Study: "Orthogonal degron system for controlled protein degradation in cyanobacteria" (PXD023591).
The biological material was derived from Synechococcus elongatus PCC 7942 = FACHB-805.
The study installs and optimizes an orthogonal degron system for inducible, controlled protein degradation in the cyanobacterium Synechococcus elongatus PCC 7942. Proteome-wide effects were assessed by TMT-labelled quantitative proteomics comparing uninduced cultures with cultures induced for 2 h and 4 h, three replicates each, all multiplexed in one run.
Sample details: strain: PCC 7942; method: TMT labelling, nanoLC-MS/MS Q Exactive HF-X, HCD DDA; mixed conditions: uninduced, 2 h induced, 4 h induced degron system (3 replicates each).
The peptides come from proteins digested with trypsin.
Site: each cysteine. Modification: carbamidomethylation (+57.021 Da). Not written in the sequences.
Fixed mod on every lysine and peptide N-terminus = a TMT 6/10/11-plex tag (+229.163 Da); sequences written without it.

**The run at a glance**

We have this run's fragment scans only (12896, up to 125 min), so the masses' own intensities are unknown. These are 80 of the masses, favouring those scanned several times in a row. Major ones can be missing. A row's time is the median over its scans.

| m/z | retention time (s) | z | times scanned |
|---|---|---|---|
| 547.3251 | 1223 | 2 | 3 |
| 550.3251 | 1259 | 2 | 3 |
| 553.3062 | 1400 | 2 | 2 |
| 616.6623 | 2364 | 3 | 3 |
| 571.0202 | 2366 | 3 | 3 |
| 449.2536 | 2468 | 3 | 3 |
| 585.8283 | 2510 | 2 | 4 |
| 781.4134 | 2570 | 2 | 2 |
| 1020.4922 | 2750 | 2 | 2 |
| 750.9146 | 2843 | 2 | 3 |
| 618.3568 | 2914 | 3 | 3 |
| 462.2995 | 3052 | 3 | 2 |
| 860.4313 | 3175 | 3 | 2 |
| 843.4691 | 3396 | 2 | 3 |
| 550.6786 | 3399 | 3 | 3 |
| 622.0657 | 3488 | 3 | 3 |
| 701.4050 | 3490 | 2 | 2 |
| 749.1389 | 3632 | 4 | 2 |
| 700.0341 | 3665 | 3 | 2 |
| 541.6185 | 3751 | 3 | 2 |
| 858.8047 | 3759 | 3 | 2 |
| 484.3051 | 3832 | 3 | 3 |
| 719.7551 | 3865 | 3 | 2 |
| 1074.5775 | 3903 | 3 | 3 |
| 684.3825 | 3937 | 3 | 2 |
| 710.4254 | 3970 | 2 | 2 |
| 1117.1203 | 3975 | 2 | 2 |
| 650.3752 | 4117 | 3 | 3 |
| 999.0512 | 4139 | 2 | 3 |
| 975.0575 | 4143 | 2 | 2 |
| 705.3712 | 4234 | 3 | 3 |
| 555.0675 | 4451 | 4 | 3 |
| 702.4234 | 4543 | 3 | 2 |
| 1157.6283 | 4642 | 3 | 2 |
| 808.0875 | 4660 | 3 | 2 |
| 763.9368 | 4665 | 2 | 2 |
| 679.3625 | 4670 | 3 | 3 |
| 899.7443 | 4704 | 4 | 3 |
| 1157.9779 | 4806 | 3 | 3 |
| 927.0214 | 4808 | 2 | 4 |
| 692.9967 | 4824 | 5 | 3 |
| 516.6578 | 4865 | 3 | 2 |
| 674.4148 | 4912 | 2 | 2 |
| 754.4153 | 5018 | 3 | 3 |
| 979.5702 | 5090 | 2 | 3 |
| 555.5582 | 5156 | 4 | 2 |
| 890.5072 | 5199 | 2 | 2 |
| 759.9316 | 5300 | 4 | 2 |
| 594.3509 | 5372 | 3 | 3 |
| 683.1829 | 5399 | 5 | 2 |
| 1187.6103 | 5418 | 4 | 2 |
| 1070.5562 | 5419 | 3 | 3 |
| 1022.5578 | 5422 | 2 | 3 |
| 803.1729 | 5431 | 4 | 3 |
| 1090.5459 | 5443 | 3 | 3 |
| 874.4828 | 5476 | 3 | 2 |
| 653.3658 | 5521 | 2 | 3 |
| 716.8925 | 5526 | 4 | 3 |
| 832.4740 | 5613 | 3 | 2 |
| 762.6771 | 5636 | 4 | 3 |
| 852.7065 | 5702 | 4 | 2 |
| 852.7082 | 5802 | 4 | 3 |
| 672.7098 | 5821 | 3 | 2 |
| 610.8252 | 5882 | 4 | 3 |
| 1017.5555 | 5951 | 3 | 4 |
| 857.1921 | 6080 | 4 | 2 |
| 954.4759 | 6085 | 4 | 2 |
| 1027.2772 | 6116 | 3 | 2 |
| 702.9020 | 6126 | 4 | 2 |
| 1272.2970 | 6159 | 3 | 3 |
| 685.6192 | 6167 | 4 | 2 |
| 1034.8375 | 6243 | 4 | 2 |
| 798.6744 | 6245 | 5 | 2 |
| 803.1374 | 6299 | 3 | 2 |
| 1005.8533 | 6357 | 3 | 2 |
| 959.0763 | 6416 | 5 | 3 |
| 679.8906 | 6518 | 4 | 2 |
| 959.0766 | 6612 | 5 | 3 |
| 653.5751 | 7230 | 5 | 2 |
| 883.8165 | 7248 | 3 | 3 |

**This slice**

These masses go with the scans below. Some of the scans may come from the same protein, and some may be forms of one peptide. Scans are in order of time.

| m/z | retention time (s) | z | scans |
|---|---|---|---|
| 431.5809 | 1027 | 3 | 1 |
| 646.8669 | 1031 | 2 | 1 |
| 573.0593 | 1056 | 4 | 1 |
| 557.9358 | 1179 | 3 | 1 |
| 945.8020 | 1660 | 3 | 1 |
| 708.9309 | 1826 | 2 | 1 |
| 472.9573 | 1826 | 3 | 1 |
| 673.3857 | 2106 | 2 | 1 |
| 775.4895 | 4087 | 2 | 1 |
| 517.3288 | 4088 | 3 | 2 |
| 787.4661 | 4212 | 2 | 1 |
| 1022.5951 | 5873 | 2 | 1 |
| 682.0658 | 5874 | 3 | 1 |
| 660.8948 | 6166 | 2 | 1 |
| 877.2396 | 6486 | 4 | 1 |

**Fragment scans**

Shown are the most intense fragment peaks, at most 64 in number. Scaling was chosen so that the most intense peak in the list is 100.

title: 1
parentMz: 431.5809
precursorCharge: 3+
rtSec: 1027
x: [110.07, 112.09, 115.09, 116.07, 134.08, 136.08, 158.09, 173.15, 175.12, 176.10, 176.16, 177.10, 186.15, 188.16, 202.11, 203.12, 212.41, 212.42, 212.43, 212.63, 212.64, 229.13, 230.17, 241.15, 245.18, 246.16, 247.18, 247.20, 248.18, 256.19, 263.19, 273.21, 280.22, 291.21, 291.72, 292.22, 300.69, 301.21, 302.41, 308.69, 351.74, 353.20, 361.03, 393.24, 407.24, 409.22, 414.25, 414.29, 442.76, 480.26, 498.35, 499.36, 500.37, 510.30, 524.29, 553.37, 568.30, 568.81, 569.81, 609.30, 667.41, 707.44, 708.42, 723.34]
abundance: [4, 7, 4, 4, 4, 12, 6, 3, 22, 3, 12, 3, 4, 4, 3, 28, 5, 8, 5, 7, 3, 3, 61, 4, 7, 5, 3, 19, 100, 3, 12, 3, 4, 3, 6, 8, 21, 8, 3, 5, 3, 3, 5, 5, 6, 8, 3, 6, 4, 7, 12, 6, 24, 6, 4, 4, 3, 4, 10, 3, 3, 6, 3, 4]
Marked peaks:
  112.09 R-NH3 immonium
  136.08 Y immonium
  158.09 y(1)-NH3
  175.12 y(1)
  229.13 y(2)-NH3
  230.17 cleaved tag
  246.16 y(2)
  273.21 a(1)
  301.21 b(1)
  407.24 b(5)++
  409.22 y(3)
  414.29 b(2)
  442.76 b(6)++
  480.26 y(4)
  524.29 b(7)++
  553.37 b(3)-NH3
  609.30 y(5)
  667.41 b(4)-NH3
  723.34 y(6)
Likeliest peptide: ALRNEAYAR - 0.99
From: Uncharacterized protein (Synpcc7942_0347, Q31RE0)

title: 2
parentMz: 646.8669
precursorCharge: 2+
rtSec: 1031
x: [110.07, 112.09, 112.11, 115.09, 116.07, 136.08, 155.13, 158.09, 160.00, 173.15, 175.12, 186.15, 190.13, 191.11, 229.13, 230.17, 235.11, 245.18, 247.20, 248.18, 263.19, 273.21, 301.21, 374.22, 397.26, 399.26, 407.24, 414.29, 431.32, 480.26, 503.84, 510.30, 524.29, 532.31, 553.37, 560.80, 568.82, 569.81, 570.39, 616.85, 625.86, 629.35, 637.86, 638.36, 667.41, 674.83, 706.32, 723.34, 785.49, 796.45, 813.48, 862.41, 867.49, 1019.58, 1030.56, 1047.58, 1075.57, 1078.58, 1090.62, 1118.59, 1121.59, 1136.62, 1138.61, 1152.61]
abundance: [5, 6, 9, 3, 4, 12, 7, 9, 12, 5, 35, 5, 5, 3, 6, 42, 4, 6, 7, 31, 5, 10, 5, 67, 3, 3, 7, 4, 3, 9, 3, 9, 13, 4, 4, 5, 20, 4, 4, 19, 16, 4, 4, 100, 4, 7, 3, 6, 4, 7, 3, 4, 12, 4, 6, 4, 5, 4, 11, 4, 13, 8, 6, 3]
Same neutral mass as scan 1, at another charge and at about the same time. The peaks in common include that scan's b(1), b(2), b(5)++, b(7)++, y(1), y(4) and y(6).
Marked peaks:
  112.09 R-NH3 immonium
  136.08 Y immonium
  158.09 y(1)-NH3
  175.12 y(1)
  229.13 y(2)-NH3
  230.17 cleaved tag
  235.11 internal-AY
  273.21 a(1)
  301.21 b(1)
  407.24 b(5)++
  414.29 b(2)
  480.26 y(4)
  524.29 b(7)++
  553.37 b(3)-NH3
  570.39 b(3)
  637.86 parent-H2O++
  638.36 parent-NH3++
  667.41 b(4)-NH3
  706.32 y(6)-NH3
  723.34 y(6)
  785.49 a(5)
  796.45 b(5)-NH3
  813.48 b(5)
  862.41 y(7)-NH3
  867.49 b(6)-NH3
  1019.58 a(7)
  1030.56 b(7)-NH3
  1047.58 b(7)
Likeliest peptide: ALRNEAYAR - 0.99
From: Uncharacterized protein (Synpcc7942_0347, Q31RE0)

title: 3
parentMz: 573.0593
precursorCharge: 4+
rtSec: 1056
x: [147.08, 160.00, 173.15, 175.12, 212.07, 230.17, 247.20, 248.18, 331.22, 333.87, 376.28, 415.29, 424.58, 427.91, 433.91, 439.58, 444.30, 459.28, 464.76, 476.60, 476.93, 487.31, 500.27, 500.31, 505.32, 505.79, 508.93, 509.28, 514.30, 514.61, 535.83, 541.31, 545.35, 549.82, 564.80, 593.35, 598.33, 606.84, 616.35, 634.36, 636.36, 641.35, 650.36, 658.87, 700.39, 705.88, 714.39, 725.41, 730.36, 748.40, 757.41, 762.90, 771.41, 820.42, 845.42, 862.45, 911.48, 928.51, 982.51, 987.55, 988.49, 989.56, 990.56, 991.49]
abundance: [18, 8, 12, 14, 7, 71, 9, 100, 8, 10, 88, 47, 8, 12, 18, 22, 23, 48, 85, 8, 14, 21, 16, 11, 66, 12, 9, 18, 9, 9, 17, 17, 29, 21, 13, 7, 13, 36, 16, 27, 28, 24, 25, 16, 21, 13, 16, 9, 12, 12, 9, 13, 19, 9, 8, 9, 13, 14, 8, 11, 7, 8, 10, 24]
Marked peaks:
  230.17 cleaved tag
  376.28 y(1)
  433.91 b(10)+++
  476.60 b(11)+++
  476.93 b(11)+++ 13C
  487.31 y(2)-H2O
  505.32 y(2)
  505.79 b(7)-NH3++
  514.30 b(7)++
  514.61 b(12)+++
  541.31 b(8)-NH3++
  549.82 b(8)++
  598.33 b(9)-NH3++
  606.84 b(9)++
  616.35 y(3)-H2O
  634.36 y(3)
  641.35 b(10)-H2O++
  650.36 b(10)++
  705.88 b(11)-NH3++
  714.39 b(11)++
  748.40 y(4)
  762.90 b(12)-NH3++
  771.41 b(12)++
  845.42 y(5)-NH3
  862.45 y(5)
Likeliest peptide: GRRPSPFANSQNNEEK - 0.99
From: Uncharacterized protein (Synpcc7942_0347, Q31RE0)

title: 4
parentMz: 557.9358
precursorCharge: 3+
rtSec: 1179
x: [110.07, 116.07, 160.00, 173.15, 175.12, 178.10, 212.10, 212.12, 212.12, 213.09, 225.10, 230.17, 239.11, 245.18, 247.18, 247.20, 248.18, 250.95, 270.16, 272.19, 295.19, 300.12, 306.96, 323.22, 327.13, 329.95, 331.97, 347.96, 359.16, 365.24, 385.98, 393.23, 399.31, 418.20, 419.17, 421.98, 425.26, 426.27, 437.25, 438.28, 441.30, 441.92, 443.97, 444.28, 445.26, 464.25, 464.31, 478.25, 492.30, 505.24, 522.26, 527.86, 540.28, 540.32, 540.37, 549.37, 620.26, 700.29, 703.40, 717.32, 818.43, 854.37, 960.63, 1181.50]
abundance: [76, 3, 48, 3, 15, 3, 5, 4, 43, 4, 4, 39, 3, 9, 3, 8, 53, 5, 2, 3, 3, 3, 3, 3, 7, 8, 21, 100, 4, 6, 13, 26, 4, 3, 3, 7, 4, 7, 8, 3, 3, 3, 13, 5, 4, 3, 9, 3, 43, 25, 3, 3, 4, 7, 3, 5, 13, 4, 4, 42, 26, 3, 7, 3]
Marked peaks:
  110.07 H immonium
  175.12 y(1)
  230.17 cleaved tag
  300.12 internal-PDS
  327.13 internal-PND
  359.16 y(6)++
  365.24 a(1)
  393.23 b(1)
  418.20 y(3)
  464.31 a(2)
  478.25 b(6)++
  492.30 b(2)
  505.24 y(4)
  620.26 y(5)
  700.29 y(6)-NH3
  703.40 b(4)
  717.32 y(6)
  818.43 b(5)
  854.37 y(7)
Likeliest peptide: YVPNDHPDSNER - 0.99
From: 6-phosphogluconolactonase (pgl, Q31QV8)

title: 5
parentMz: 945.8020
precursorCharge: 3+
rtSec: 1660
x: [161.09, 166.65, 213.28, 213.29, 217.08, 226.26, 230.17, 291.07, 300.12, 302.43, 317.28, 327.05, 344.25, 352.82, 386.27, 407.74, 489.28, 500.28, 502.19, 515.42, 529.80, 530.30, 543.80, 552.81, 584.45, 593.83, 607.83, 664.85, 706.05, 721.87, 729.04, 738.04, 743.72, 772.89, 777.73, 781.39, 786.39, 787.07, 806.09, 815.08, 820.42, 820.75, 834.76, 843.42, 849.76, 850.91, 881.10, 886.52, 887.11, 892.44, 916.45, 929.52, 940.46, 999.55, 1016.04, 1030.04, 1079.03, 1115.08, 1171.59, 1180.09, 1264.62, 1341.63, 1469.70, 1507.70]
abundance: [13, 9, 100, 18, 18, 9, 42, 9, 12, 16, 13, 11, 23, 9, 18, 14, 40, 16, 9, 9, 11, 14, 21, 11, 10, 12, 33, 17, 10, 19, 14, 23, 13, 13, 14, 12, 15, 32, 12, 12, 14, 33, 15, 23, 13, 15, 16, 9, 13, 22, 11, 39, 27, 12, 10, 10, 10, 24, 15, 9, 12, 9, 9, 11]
Marked peaks:
  161.09 y(2)
  230.17 cleaved tag
  386.27 b(1)
  407.74 b(5)++
  500.28 b(7)++
  543.80 b(8)++
  607.83 b(9)++
  664.85 b(10)++
  721.87 b(11)++
  786.39 b(12)++
  850.91 b(13)++
  999.55 b(7)
  1115.08 b(16)++
  1264.62 y(10)
  1507.70 y(12)
Likeliest peptide: RPSPFANSQNNEEKGNETSEAA - 0.99
From: Uncharacterized protein (Synpcc7942_0347, Q31RE0)

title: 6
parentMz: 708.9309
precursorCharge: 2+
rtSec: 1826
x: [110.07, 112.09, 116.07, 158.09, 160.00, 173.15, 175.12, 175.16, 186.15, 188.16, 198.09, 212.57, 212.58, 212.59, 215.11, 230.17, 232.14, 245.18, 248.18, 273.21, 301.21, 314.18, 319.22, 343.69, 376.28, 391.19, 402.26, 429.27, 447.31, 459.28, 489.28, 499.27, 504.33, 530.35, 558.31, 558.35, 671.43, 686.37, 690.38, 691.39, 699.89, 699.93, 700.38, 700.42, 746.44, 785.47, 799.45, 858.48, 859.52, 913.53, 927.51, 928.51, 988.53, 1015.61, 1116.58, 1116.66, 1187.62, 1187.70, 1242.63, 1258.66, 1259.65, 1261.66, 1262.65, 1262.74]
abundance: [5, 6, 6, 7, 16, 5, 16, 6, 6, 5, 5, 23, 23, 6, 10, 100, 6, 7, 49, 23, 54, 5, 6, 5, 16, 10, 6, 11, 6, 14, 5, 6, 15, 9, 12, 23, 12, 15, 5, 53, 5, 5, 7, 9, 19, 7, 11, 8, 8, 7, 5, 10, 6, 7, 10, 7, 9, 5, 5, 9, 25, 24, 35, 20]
Marked peaks:
  230.17 cleaved tag
  273.21 a(1)
  301.21 b(1)
  376.28 y(1)
  402.26 b(2)
  447.31 y(2)
  459.28 b(3)
  504.33 y(3)
  530.35 a(4)
  558.35 b(4)
  671.43 b(5)
  699.93 parent-H2O++
  700.42 parent-NH3++
  746.44 y(5)
  785.47 b(6)
  859.52 y(6)
  913.53 b(7)
  1015.61 y(8)
  1116.66 y(9)
Likeliest peptide: ATGVINQGAK - 0.99
From: DUF2190 family protein (Synpcc7942_0735, Q31QA2)
Likely co-fragmented peptide: AQEQLQSAVGR [z=2] - y(1) 175.12, y(2) 232.14, b(2) 429.27, y(5) 489.28, b(3) 558.31, b(4) 686.37, b(5) 799.45, y(8) 858.48, b(6) 927.51

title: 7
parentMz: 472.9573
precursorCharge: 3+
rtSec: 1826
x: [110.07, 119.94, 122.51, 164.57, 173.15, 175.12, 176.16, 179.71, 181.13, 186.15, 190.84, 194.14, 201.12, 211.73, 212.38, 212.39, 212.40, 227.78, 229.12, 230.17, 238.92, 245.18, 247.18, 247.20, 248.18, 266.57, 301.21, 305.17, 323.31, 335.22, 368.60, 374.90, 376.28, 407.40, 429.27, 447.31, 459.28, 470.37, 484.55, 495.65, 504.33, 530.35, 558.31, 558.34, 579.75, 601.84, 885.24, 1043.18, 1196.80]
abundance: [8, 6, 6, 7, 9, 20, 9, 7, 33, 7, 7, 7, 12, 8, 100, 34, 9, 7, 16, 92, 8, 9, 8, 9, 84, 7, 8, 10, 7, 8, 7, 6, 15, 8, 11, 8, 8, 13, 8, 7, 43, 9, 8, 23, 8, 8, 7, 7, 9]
Same neutral mass as scan 6, in a different charge state and at about the same time. Recurring here: that scan's b(1), b(3), b(4), y(1), y(2) and y(3).
Marked peaks:
  230.17 cleaved tag
  301.21 b(1)
  376.28 y(1)
  447.31 y(2)
  459.28 b(3)
  504.33 y(3)
  530.35 a(4)
  558.34 b(4)
Likeliest peptide: ATGVINQGAK - 0.90
From: DUF2190 family protein (Synpcc7942_0735, Q31QA2)

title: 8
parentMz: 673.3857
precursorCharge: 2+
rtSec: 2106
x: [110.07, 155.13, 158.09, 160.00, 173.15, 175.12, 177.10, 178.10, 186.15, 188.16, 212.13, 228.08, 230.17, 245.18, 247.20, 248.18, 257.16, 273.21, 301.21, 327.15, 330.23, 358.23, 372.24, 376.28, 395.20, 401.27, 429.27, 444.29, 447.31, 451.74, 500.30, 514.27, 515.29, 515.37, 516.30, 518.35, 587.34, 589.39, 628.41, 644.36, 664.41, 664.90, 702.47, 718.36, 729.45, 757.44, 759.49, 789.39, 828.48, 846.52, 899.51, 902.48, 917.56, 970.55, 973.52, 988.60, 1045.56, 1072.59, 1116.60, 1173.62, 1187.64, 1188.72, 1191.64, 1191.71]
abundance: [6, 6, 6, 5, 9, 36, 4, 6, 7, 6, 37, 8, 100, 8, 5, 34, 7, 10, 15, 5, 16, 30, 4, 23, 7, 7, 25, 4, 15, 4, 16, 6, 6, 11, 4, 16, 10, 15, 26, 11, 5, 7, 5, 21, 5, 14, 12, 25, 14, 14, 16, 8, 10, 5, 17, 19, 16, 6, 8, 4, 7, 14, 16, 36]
Marked peaks:
  158.09 y(1)-NH3
  175.12 y(1)
  230.17 cleaved tag
  257.16 y(2)-NH3
  273.21 a(1)
  301.21 b(1)
  372.24 b(2)
  401.27 a(3)
  429.27 b(3)
  444.29 y(4)
  516.30 b(4)
  628.41 y(6)
  718.36 b(6)
  789.39 b(7)
  902.48 b(8)
  973.52 b(9)
  1045.56 y(11)
  1072.59 b(10)
Likeliest peptide: AAGSSDAIAVVR - 0.99
From: DUF2190 family protein (Synpcc7942_0735, Q31QA2)
Likely co-fragmented peptide: QAASGLAAAK [z=2] - y(1) 376.28, y(2) 447.31, b(3) 500.30, y(3) 518.35, b(4) 587.34, y(4) 589.39, b(5) 644.36, y(5) 702.47, b(6) 757.44, y(6) 759.49, b(7) 828.48, y(7) 846.52, b(8) 899.51, y(8) 917.56, b(9) 970.55, y(9) 988.60

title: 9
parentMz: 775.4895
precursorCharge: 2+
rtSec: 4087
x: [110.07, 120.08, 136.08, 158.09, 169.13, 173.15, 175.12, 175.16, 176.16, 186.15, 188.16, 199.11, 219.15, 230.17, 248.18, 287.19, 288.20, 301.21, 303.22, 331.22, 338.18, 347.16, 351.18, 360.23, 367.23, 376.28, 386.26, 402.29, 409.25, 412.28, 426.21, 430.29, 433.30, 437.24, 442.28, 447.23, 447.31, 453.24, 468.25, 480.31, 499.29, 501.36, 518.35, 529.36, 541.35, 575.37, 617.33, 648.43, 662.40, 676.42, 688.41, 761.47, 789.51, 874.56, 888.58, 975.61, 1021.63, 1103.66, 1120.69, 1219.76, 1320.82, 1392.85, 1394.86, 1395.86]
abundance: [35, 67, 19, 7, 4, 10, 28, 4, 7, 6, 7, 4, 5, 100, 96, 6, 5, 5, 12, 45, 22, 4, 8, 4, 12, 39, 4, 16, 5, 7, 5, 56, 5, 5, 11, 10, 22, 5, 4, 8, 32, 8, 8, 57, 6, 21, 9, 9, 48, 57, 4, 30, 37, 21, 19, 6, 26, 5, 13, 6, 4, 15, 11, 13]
Marked peaks:
  120.08 F immonium
  230.17 cleaved tag
  303.22 a(1)
  331.22 b(1)
  360.23 internal-VFL
  376.28 y(1)
  402.29 a(2)
  412.28 b(2)-H2O
  430.29 b(2)
  447.31 y(2)
  501.36 a(3)
  518.35 y(3)
  529.36 b(3)
  575.37 y(4)
  648.43 a(4)
  662.40 y(5)
  676.42 b(4)
  761.47 y(6)
  789.51 b(5)
  874.56 y(7)
  888.58 b(6)
  975.61 b(7)
  1021.63 y(8)
  1103.66 b(9)
  1120.69 y(9)
  1219.76 y(10)
Likeliest peptide: TVVFLVSGAAK - 0.99
From: 6-phosphogluconolactonase (pgl, Q31QV8)

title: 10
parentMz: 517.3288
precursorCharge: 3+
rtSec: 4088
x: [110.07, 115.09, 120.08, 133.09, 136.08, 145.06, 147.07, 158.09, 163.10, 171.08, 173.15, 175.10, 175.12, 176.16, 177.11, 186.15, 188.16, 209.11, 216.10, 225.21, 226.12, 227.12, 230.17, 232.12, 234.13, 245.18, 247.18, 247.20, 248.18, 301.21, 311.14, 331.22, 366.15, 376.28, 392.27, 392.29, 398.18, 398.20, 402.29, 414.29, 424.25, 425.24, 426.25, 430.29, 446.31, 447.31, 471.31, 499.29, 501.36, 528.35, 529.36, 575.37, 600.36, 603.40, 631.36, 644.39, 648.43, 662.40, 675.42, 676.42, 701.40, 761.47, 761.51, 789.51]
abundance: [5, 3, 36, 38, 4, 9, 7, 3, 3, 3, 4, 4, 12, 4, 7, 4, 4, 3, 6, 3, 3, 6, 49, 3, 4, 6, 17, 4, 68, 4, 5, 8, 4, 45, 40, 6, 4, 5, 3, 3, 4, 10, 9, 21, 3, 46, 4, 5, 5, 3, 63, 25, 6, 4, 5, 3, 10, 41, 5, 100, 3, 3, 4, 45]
The same neutral mass as scan 9, at another charge and at about the same time. Shared peaks include scan 9's b(3), b(4), b(5), y(1), y(2), y(4), y(5) and y(6).
Marked peaks:
  120.08 F immonium
  145.06 internal-SG
  216.10 internal-SGA
  230.17 cleaved tag
  331.22 b(1)
  376.28 y(1)
  402.29 a(2)
  430.29 b(2)
  447.31 y(2)
  501.36 a(3)
  529.36 b(3)
  575.37 y(4)
  644.39 y(5)-H2O
  648.43 a(4)
  662.40 y(5)
  676.42 b(4)
  761.47 y(6)
  761.51 a(5)
  789.51 b(5)
Likeliest peptide: TVVFLVSGAAK - 0.99
From: 6-phosphogluconolactonase (pgl, Q31QV8)

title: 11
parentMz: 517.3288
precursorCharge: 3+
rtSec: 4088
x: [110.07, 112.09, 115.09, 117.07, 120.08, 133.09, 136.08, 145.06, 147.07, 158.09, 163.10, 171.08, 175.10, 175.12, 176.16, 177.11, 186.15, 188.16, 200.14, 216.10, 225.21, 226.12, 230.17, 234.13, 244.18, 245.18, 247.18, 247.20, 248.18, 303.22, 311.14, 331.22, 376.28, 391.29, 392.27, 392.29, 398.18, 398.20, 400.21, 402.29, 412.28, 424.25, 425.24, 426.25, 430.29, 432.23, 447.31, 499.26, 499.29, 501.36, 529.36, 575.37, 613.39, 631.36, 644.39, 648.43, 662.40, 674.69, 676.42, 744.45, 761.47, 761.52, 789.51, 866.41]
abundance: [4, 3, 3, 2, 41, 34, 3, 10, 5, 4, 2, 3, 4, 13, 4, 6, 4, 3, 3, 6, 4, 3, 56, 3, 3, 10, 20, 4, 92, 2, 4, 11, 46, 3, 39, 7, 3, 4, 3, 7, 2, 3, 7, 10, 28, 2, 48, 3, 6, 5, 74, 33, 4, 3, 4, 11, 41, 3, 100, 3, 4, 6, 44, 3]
Same precursor as scan 10 and at about the same time. Recurring here: that scan's b(3), b(4), b(5), y(1), y(2), y(4), y(5) and y(6).
Marked peaks:
  117.07 internal-SG-CO
  120.08 F immonium
  145.06 internal-SG
  216.10 internal-SGA
  230.17 cleaved tag
  303.22 a(1)
  331.22 b(1)
  376.28 y(1)
  402.29 a(2)
  412.28 b(2)-H2O
  430.29 b(2)
  447.31 y(2)
  501.36 a(3)
  529.36 b(3)
  575.37 y(4)
  644.39 y(5)-H2O
  648.43 a(4)
  662.40 y(5)
  676.42 b(4)
  744.45 y(6)-NH3
  761.47 y(6)
  761.52 a(5)
  789.51 b(5)
Likeliest peptide: TVVFLVSGAAK - 0.99
From: 6-phosphogluconolactonase (pgl, Q31QV8)

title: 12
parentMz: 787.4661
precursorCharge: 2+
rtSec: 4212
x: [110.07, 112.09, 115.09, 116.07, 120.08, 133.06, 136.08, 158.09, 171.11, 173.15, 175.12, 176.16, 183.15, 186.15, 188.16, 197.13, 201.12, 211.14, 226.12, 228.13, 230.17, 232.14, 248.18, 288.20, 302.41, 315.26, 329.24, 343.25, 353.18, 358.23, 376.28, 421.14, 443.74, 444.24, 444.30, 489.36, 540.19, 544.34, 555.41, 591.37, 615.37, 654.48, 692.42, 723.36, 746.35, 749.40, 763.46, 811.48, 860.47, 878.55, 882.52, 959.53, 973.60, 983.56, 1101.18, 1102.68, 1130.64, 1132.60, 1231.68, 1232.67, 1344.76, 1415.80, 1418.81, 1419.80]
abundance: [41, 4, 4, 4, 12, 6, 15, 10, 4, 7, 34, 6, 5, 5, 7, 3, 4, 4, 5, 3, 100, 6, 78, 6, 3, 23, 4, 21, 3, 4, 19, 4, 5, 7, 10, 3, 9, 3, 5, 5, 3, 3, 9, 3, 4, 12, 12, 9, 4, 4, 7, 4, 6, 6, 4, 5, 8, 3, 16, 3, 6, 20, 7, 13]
Marked peaks:
  112.09 R-NH3 immonium
  120.08 F immonium
  158.09 y(1)-NH3
  175.12 y(1)
  230.17 cleaved tag
  315.26 a(1)
  343.25 b(1)
  444.30 b(2)
  591.37 b(3)
  692.42 b(4)
  763.46 b(5)
  811.48 y(7)
  882.52 y(8)
  973.60 b(7)
  983.56 y(9)
  1130.64 y(10)
  1231.68 y(11)
Likeliest peptide: LTFTAPLINQAR - 0.99
From: 6-phosphogluconolactonase (pgl, Q31QV8)

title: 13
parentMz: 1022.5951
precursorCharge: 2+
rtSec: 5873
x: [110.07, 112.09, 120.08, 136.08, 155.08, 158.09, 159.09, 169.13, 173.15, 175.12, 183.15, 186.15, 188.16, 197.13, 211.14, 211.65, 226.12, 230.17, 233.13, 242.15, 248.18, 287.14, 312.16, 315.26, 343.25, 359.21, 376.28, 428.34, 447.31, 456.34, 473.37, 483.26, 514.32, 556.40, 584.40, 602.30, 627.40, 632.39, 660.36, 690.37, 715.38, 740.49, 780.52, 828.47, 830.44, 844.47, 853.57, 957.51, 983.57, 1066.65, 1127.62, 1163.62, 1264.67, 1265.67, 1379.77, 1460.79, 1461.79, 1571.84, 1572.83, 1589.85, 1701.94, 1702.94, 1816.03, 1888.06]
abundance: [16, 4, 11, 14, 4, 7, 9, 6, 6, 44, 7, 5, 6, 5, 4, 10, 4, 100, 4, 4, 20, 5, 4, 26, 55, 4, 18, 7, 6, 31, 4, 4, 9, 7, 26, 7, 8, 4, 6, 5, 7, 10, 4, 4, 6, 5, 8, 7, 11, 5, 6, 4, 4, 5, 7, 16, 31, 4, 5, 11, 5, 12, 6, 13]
Marked peaks:
  112.09 R-NH3 immonium
  136.08 Y immonium
  158.09 y(1)-NH3
  159.09 W immonium
  175.12 y(1)
  230.17 cleaved tag
  287.14 internal-TGQ
  315.26 a(1)
  343.25 b(1)
  428.34 a(2)
  456.34 b(2)
  483.26 internal-PVTGQ
  556.40 a(3)
  584.40 b(3)
  780.52 b(5)
  1066.65 b(8)
  1163.62 y(9)
  1264.67 y(10)
  1265.67 y(10) 13C
  1460.79 y(12)
  1571.84 y(13)-NH3
  1572.83 y(13)-NH3 13C
  1701.94 y(14)
Likeliest peptide: LIQPVTGQLYWLLDR - 0.99
From: 6-phosphogluconolactonase (pgl, Q31QV8)

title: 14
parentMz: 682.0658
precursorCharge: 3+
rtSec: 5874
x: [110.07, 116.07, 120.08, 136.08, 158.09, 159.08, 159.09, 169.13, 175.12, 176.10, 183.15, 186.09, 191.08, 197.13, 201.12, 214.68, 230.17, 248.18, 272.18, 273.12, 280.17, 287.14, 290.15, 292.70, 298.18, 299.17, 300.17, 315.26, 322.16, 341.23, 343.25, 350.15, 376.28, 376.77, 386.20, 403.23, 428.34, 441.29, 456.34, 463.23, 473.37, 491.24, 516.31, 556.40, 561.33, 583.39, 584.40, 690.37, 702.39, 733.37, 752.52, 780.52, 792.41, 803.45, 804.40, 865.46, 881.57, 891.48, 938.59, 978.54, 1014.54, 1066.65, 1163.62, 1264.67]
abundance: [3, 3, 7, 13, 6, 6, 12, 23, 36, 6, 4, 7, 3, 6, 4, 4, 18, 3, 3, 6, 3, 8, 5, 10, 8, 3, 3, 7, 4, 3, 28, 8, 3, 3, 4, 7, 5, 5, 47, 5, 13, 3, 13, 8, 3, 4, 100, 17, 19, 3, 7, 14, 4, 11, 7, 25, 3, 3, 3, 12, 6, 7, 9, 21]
The same neutral mass as scan 13, at another charge and at about the same time. Recurring here: scan 13's b(1), b(2), b(3), b(5), b(8), y(1), y(9) and y(10).
Marked peaks:
  136.08 Y immonium
  158.09 y(1)-NH3
  159.08 internal-TG
  159.09 W immonium
  169.13 internal-PV-CO
  175.12 y(1)
  186.09 internal-GQ
  197.13 internal-PV
  201.12 internal-VT
  230.17 cleaved tag
  272.18 internal-WL-CO
  273.12 y(2)-NH3
  280.17 internal-PVT-H2O
  287.14 internal-TGQ
  290.15 y(2)
  298.18 internal-PVT
  299.17 internal-GQL
  300.17 internal-WL
  315.26 a(1)
  322.16 internal-YW-CO
  343.25 b(1)
  350.15 internal-YW
  386.20 y(3)-NH3
  403.23 y(3)
  428.34 a(2)
  456.34 b(2)
  463.23 internal-LYW
  516.31 y(4)
  556.40 a(3)
  584.40 b(3)
  702.39 y(5)
  752.52 a(5)
  780.52 b(5)
  865.46 y(6)
  881.57 b(6)
  938.59 b(7)
  978.54 y(7)
  1066.65 b(8)
  1163.62 y(9)
  1264.67 y(10)
Likeliest peptide: LIQPVTGQLYWLLDR - 0.99
From: 6-phosphogluconolactonase (pgl, Q31QV8)

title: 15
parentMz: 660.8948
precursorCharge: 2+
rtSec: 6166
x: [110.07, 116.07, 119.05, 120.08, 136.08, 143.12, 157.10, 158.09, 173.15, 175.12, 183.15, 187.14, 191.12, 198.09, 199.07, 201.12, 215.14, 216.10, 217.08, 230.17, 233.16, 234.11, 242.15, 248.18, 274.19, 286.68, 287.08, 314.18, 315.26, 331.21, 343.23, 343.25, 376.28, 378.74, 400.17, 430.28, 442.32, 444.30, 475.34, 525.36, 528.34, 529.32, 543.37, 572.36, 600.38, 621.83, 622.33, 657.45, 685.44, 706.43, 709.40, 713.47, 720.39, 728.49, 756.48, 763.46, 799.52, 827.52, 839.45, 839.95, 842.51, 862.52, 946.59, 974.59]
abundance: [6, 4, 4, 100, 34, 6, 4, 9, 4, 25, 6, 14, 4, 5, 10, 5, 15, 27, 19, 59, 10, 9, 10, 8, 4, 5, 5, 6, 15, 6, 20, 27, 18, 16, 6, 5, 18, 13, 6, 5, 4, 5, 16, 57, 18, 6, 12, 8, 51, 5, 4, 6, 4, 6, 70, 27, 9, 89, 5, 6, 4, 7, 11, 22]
Marked peaks:
  120.08 F immonium
  216.10 y(2)-H2O
  217.08 y(2)-NH3
  230.17 cleaved tag
  234.11 y(2)
  242.15 internal-QL
  315.26 a(1)
  343.25 b(1)
  444.30 b(2)
  572.36 b(3)
  657.45 a(4)
  685.44 b(4)
  728.49 a(5)
  756.48 b(5)
  799.52 a(6)
  827.52 b(6)
  946.59 a(7)
  974.59 b(7)
Likeliest peptide: LTQLAAFLQS - 0.99
From: Anthranilate phosphoribosyltransferase (trpD, Q31LB6)

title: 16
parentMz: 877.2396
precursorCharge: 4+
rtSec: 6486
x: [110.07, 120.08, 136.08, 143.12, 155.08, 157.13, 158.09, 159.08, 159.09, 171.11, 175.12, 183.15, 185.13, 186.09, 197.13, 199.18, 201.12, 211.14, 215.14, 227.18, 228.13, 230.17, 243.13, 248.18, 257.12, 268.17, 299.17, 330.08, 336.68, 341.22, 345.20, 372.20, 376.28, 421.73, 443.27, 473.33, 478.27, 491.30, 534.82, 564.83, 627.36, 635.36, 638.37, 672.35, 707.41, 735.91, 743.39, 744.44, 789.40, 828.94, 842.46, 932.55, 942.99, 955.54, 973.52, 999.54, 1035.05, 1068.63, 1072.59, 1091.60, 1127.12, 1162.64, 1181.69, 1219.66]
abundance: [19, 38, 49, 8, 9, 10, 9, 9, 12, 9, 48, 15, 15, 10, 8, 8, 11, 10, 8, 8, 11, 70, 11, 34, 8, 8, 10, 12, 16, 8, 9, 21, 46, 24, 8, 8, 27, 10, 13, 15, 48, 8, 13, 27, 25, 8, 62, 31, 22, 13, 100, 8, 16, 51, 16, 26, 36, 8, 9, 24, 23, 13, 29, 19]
Marked peaks:
  143.12 internal-AV-CO
  157.13 internal-AL-CO
  158.09 y(1)-NH3
  171.11 internal-AV
  175.12 y(1)
  185.13 internal-AL
  186.09 internal-NA
  199.18 internal-LL-CO
  201.12 internal-IS
  215.14 internal-LE-CO
  227.18 internal-LL
  228.13 internal-LN
  230.17 cleaved tag
  243.13 internal-LE
  257.12 internal-QQ
  299.17 internal-LNA
  341.22 internal-LLN
  564.83 y(10)++
  672.35 b(4)
  735.91 y(13)++
  743.39 b(5)
  744.44 y(7)
  828.94 y(15)++
  842.46 b(6)
  942.99 y(17)++
  955.54 b(7)
  999.54 y(18)++
  1035.05 y(19)++
  1068.63 b(8)
  1091.60 y(20)++
  1127.12 y(21)++
  1162.64 y(22)++
  1219.66 y(23)++
Likeliest peptide: AQQDAVLLNAALALEVGEQVDRLDQGISLAR - 0.99
From: Anthranilate phosphoribosyltransferase (trpD, Q31LB6)

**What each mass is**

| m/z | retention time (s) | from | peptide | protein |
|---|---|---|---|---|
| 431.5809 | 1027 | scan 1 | ALRNEAYAR | Uncharacterized protein (Q31RE0) |
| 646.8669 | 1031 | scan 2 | ALRNEAYAR | Uncharacterized protein (Q31RE0) |
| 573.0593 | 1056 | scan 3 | GRRPSPFANSQNNEEK | Uncharacterized protein (Q31RE0) |
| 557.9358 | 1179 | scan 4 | YVPNDHPDSNER | pgl |
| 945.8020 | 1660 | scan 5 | RPSPFANSQNNEEKGNETSEAA | Uncharacterized protein (Q31RE0) |
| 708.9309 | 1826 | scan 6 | ATGVINQGAK | DUF2190 family protein (Q31QA2) |
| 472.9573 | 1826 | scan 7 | ATGVINQGAK | DUF2190 family protein (Q31QA2) |
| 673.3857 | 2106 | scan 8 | AAGSSDAIAVVR | DUF2190 family protein (Q31QA2) |
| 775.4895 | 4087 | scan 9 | TVVFLVSGAAK | pgl |
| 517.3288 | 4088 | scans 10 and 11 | TVVFLVSGAAK | pgl |
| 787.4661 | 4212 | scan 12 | LTFTAPLINQAR | pgl |
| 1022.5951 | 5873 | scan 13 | LIQPVTGQLYWLLDR | pgl |
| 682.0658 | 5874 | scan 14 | LIQPVTGQLYWLLDR | pgl |
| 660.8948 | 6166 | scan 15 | LTQLAAFLQS | trpD |
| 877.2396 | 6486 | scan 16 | AQQDAVLLNAALALEVGEQVDRLDQGISLAR | trpD |

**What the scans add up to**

- Scans 1, 2, 3 and 5: 3 peptides of Uncharacterized protein (Synpcc7942_0347, Q31RE0). These scans cover residues 12-20 and 31-54 of its 54 residues.
- Scans 4, 9, 10, 11, 12, 13 and 14: 4 peptides of 6-phosphogluconolactonase (pgl, Q31QV8). These scans cover residues 72-83, 176-198 and 219-233 of its 239 residues.
- Scans 6, 7 and 8: 2 peptides of DUF2190 family protein (Synpcc7942_0735, Q31QA2). These scans cover residues 57-66 and 92-103 of its 109 residues.
- Scans 15 and 16: 2 peptides of Anthranilate phosphoribosyltransferase (trpD, Q31LB6). These scans cover residues 297-327 and 339-348 of its 348 residues.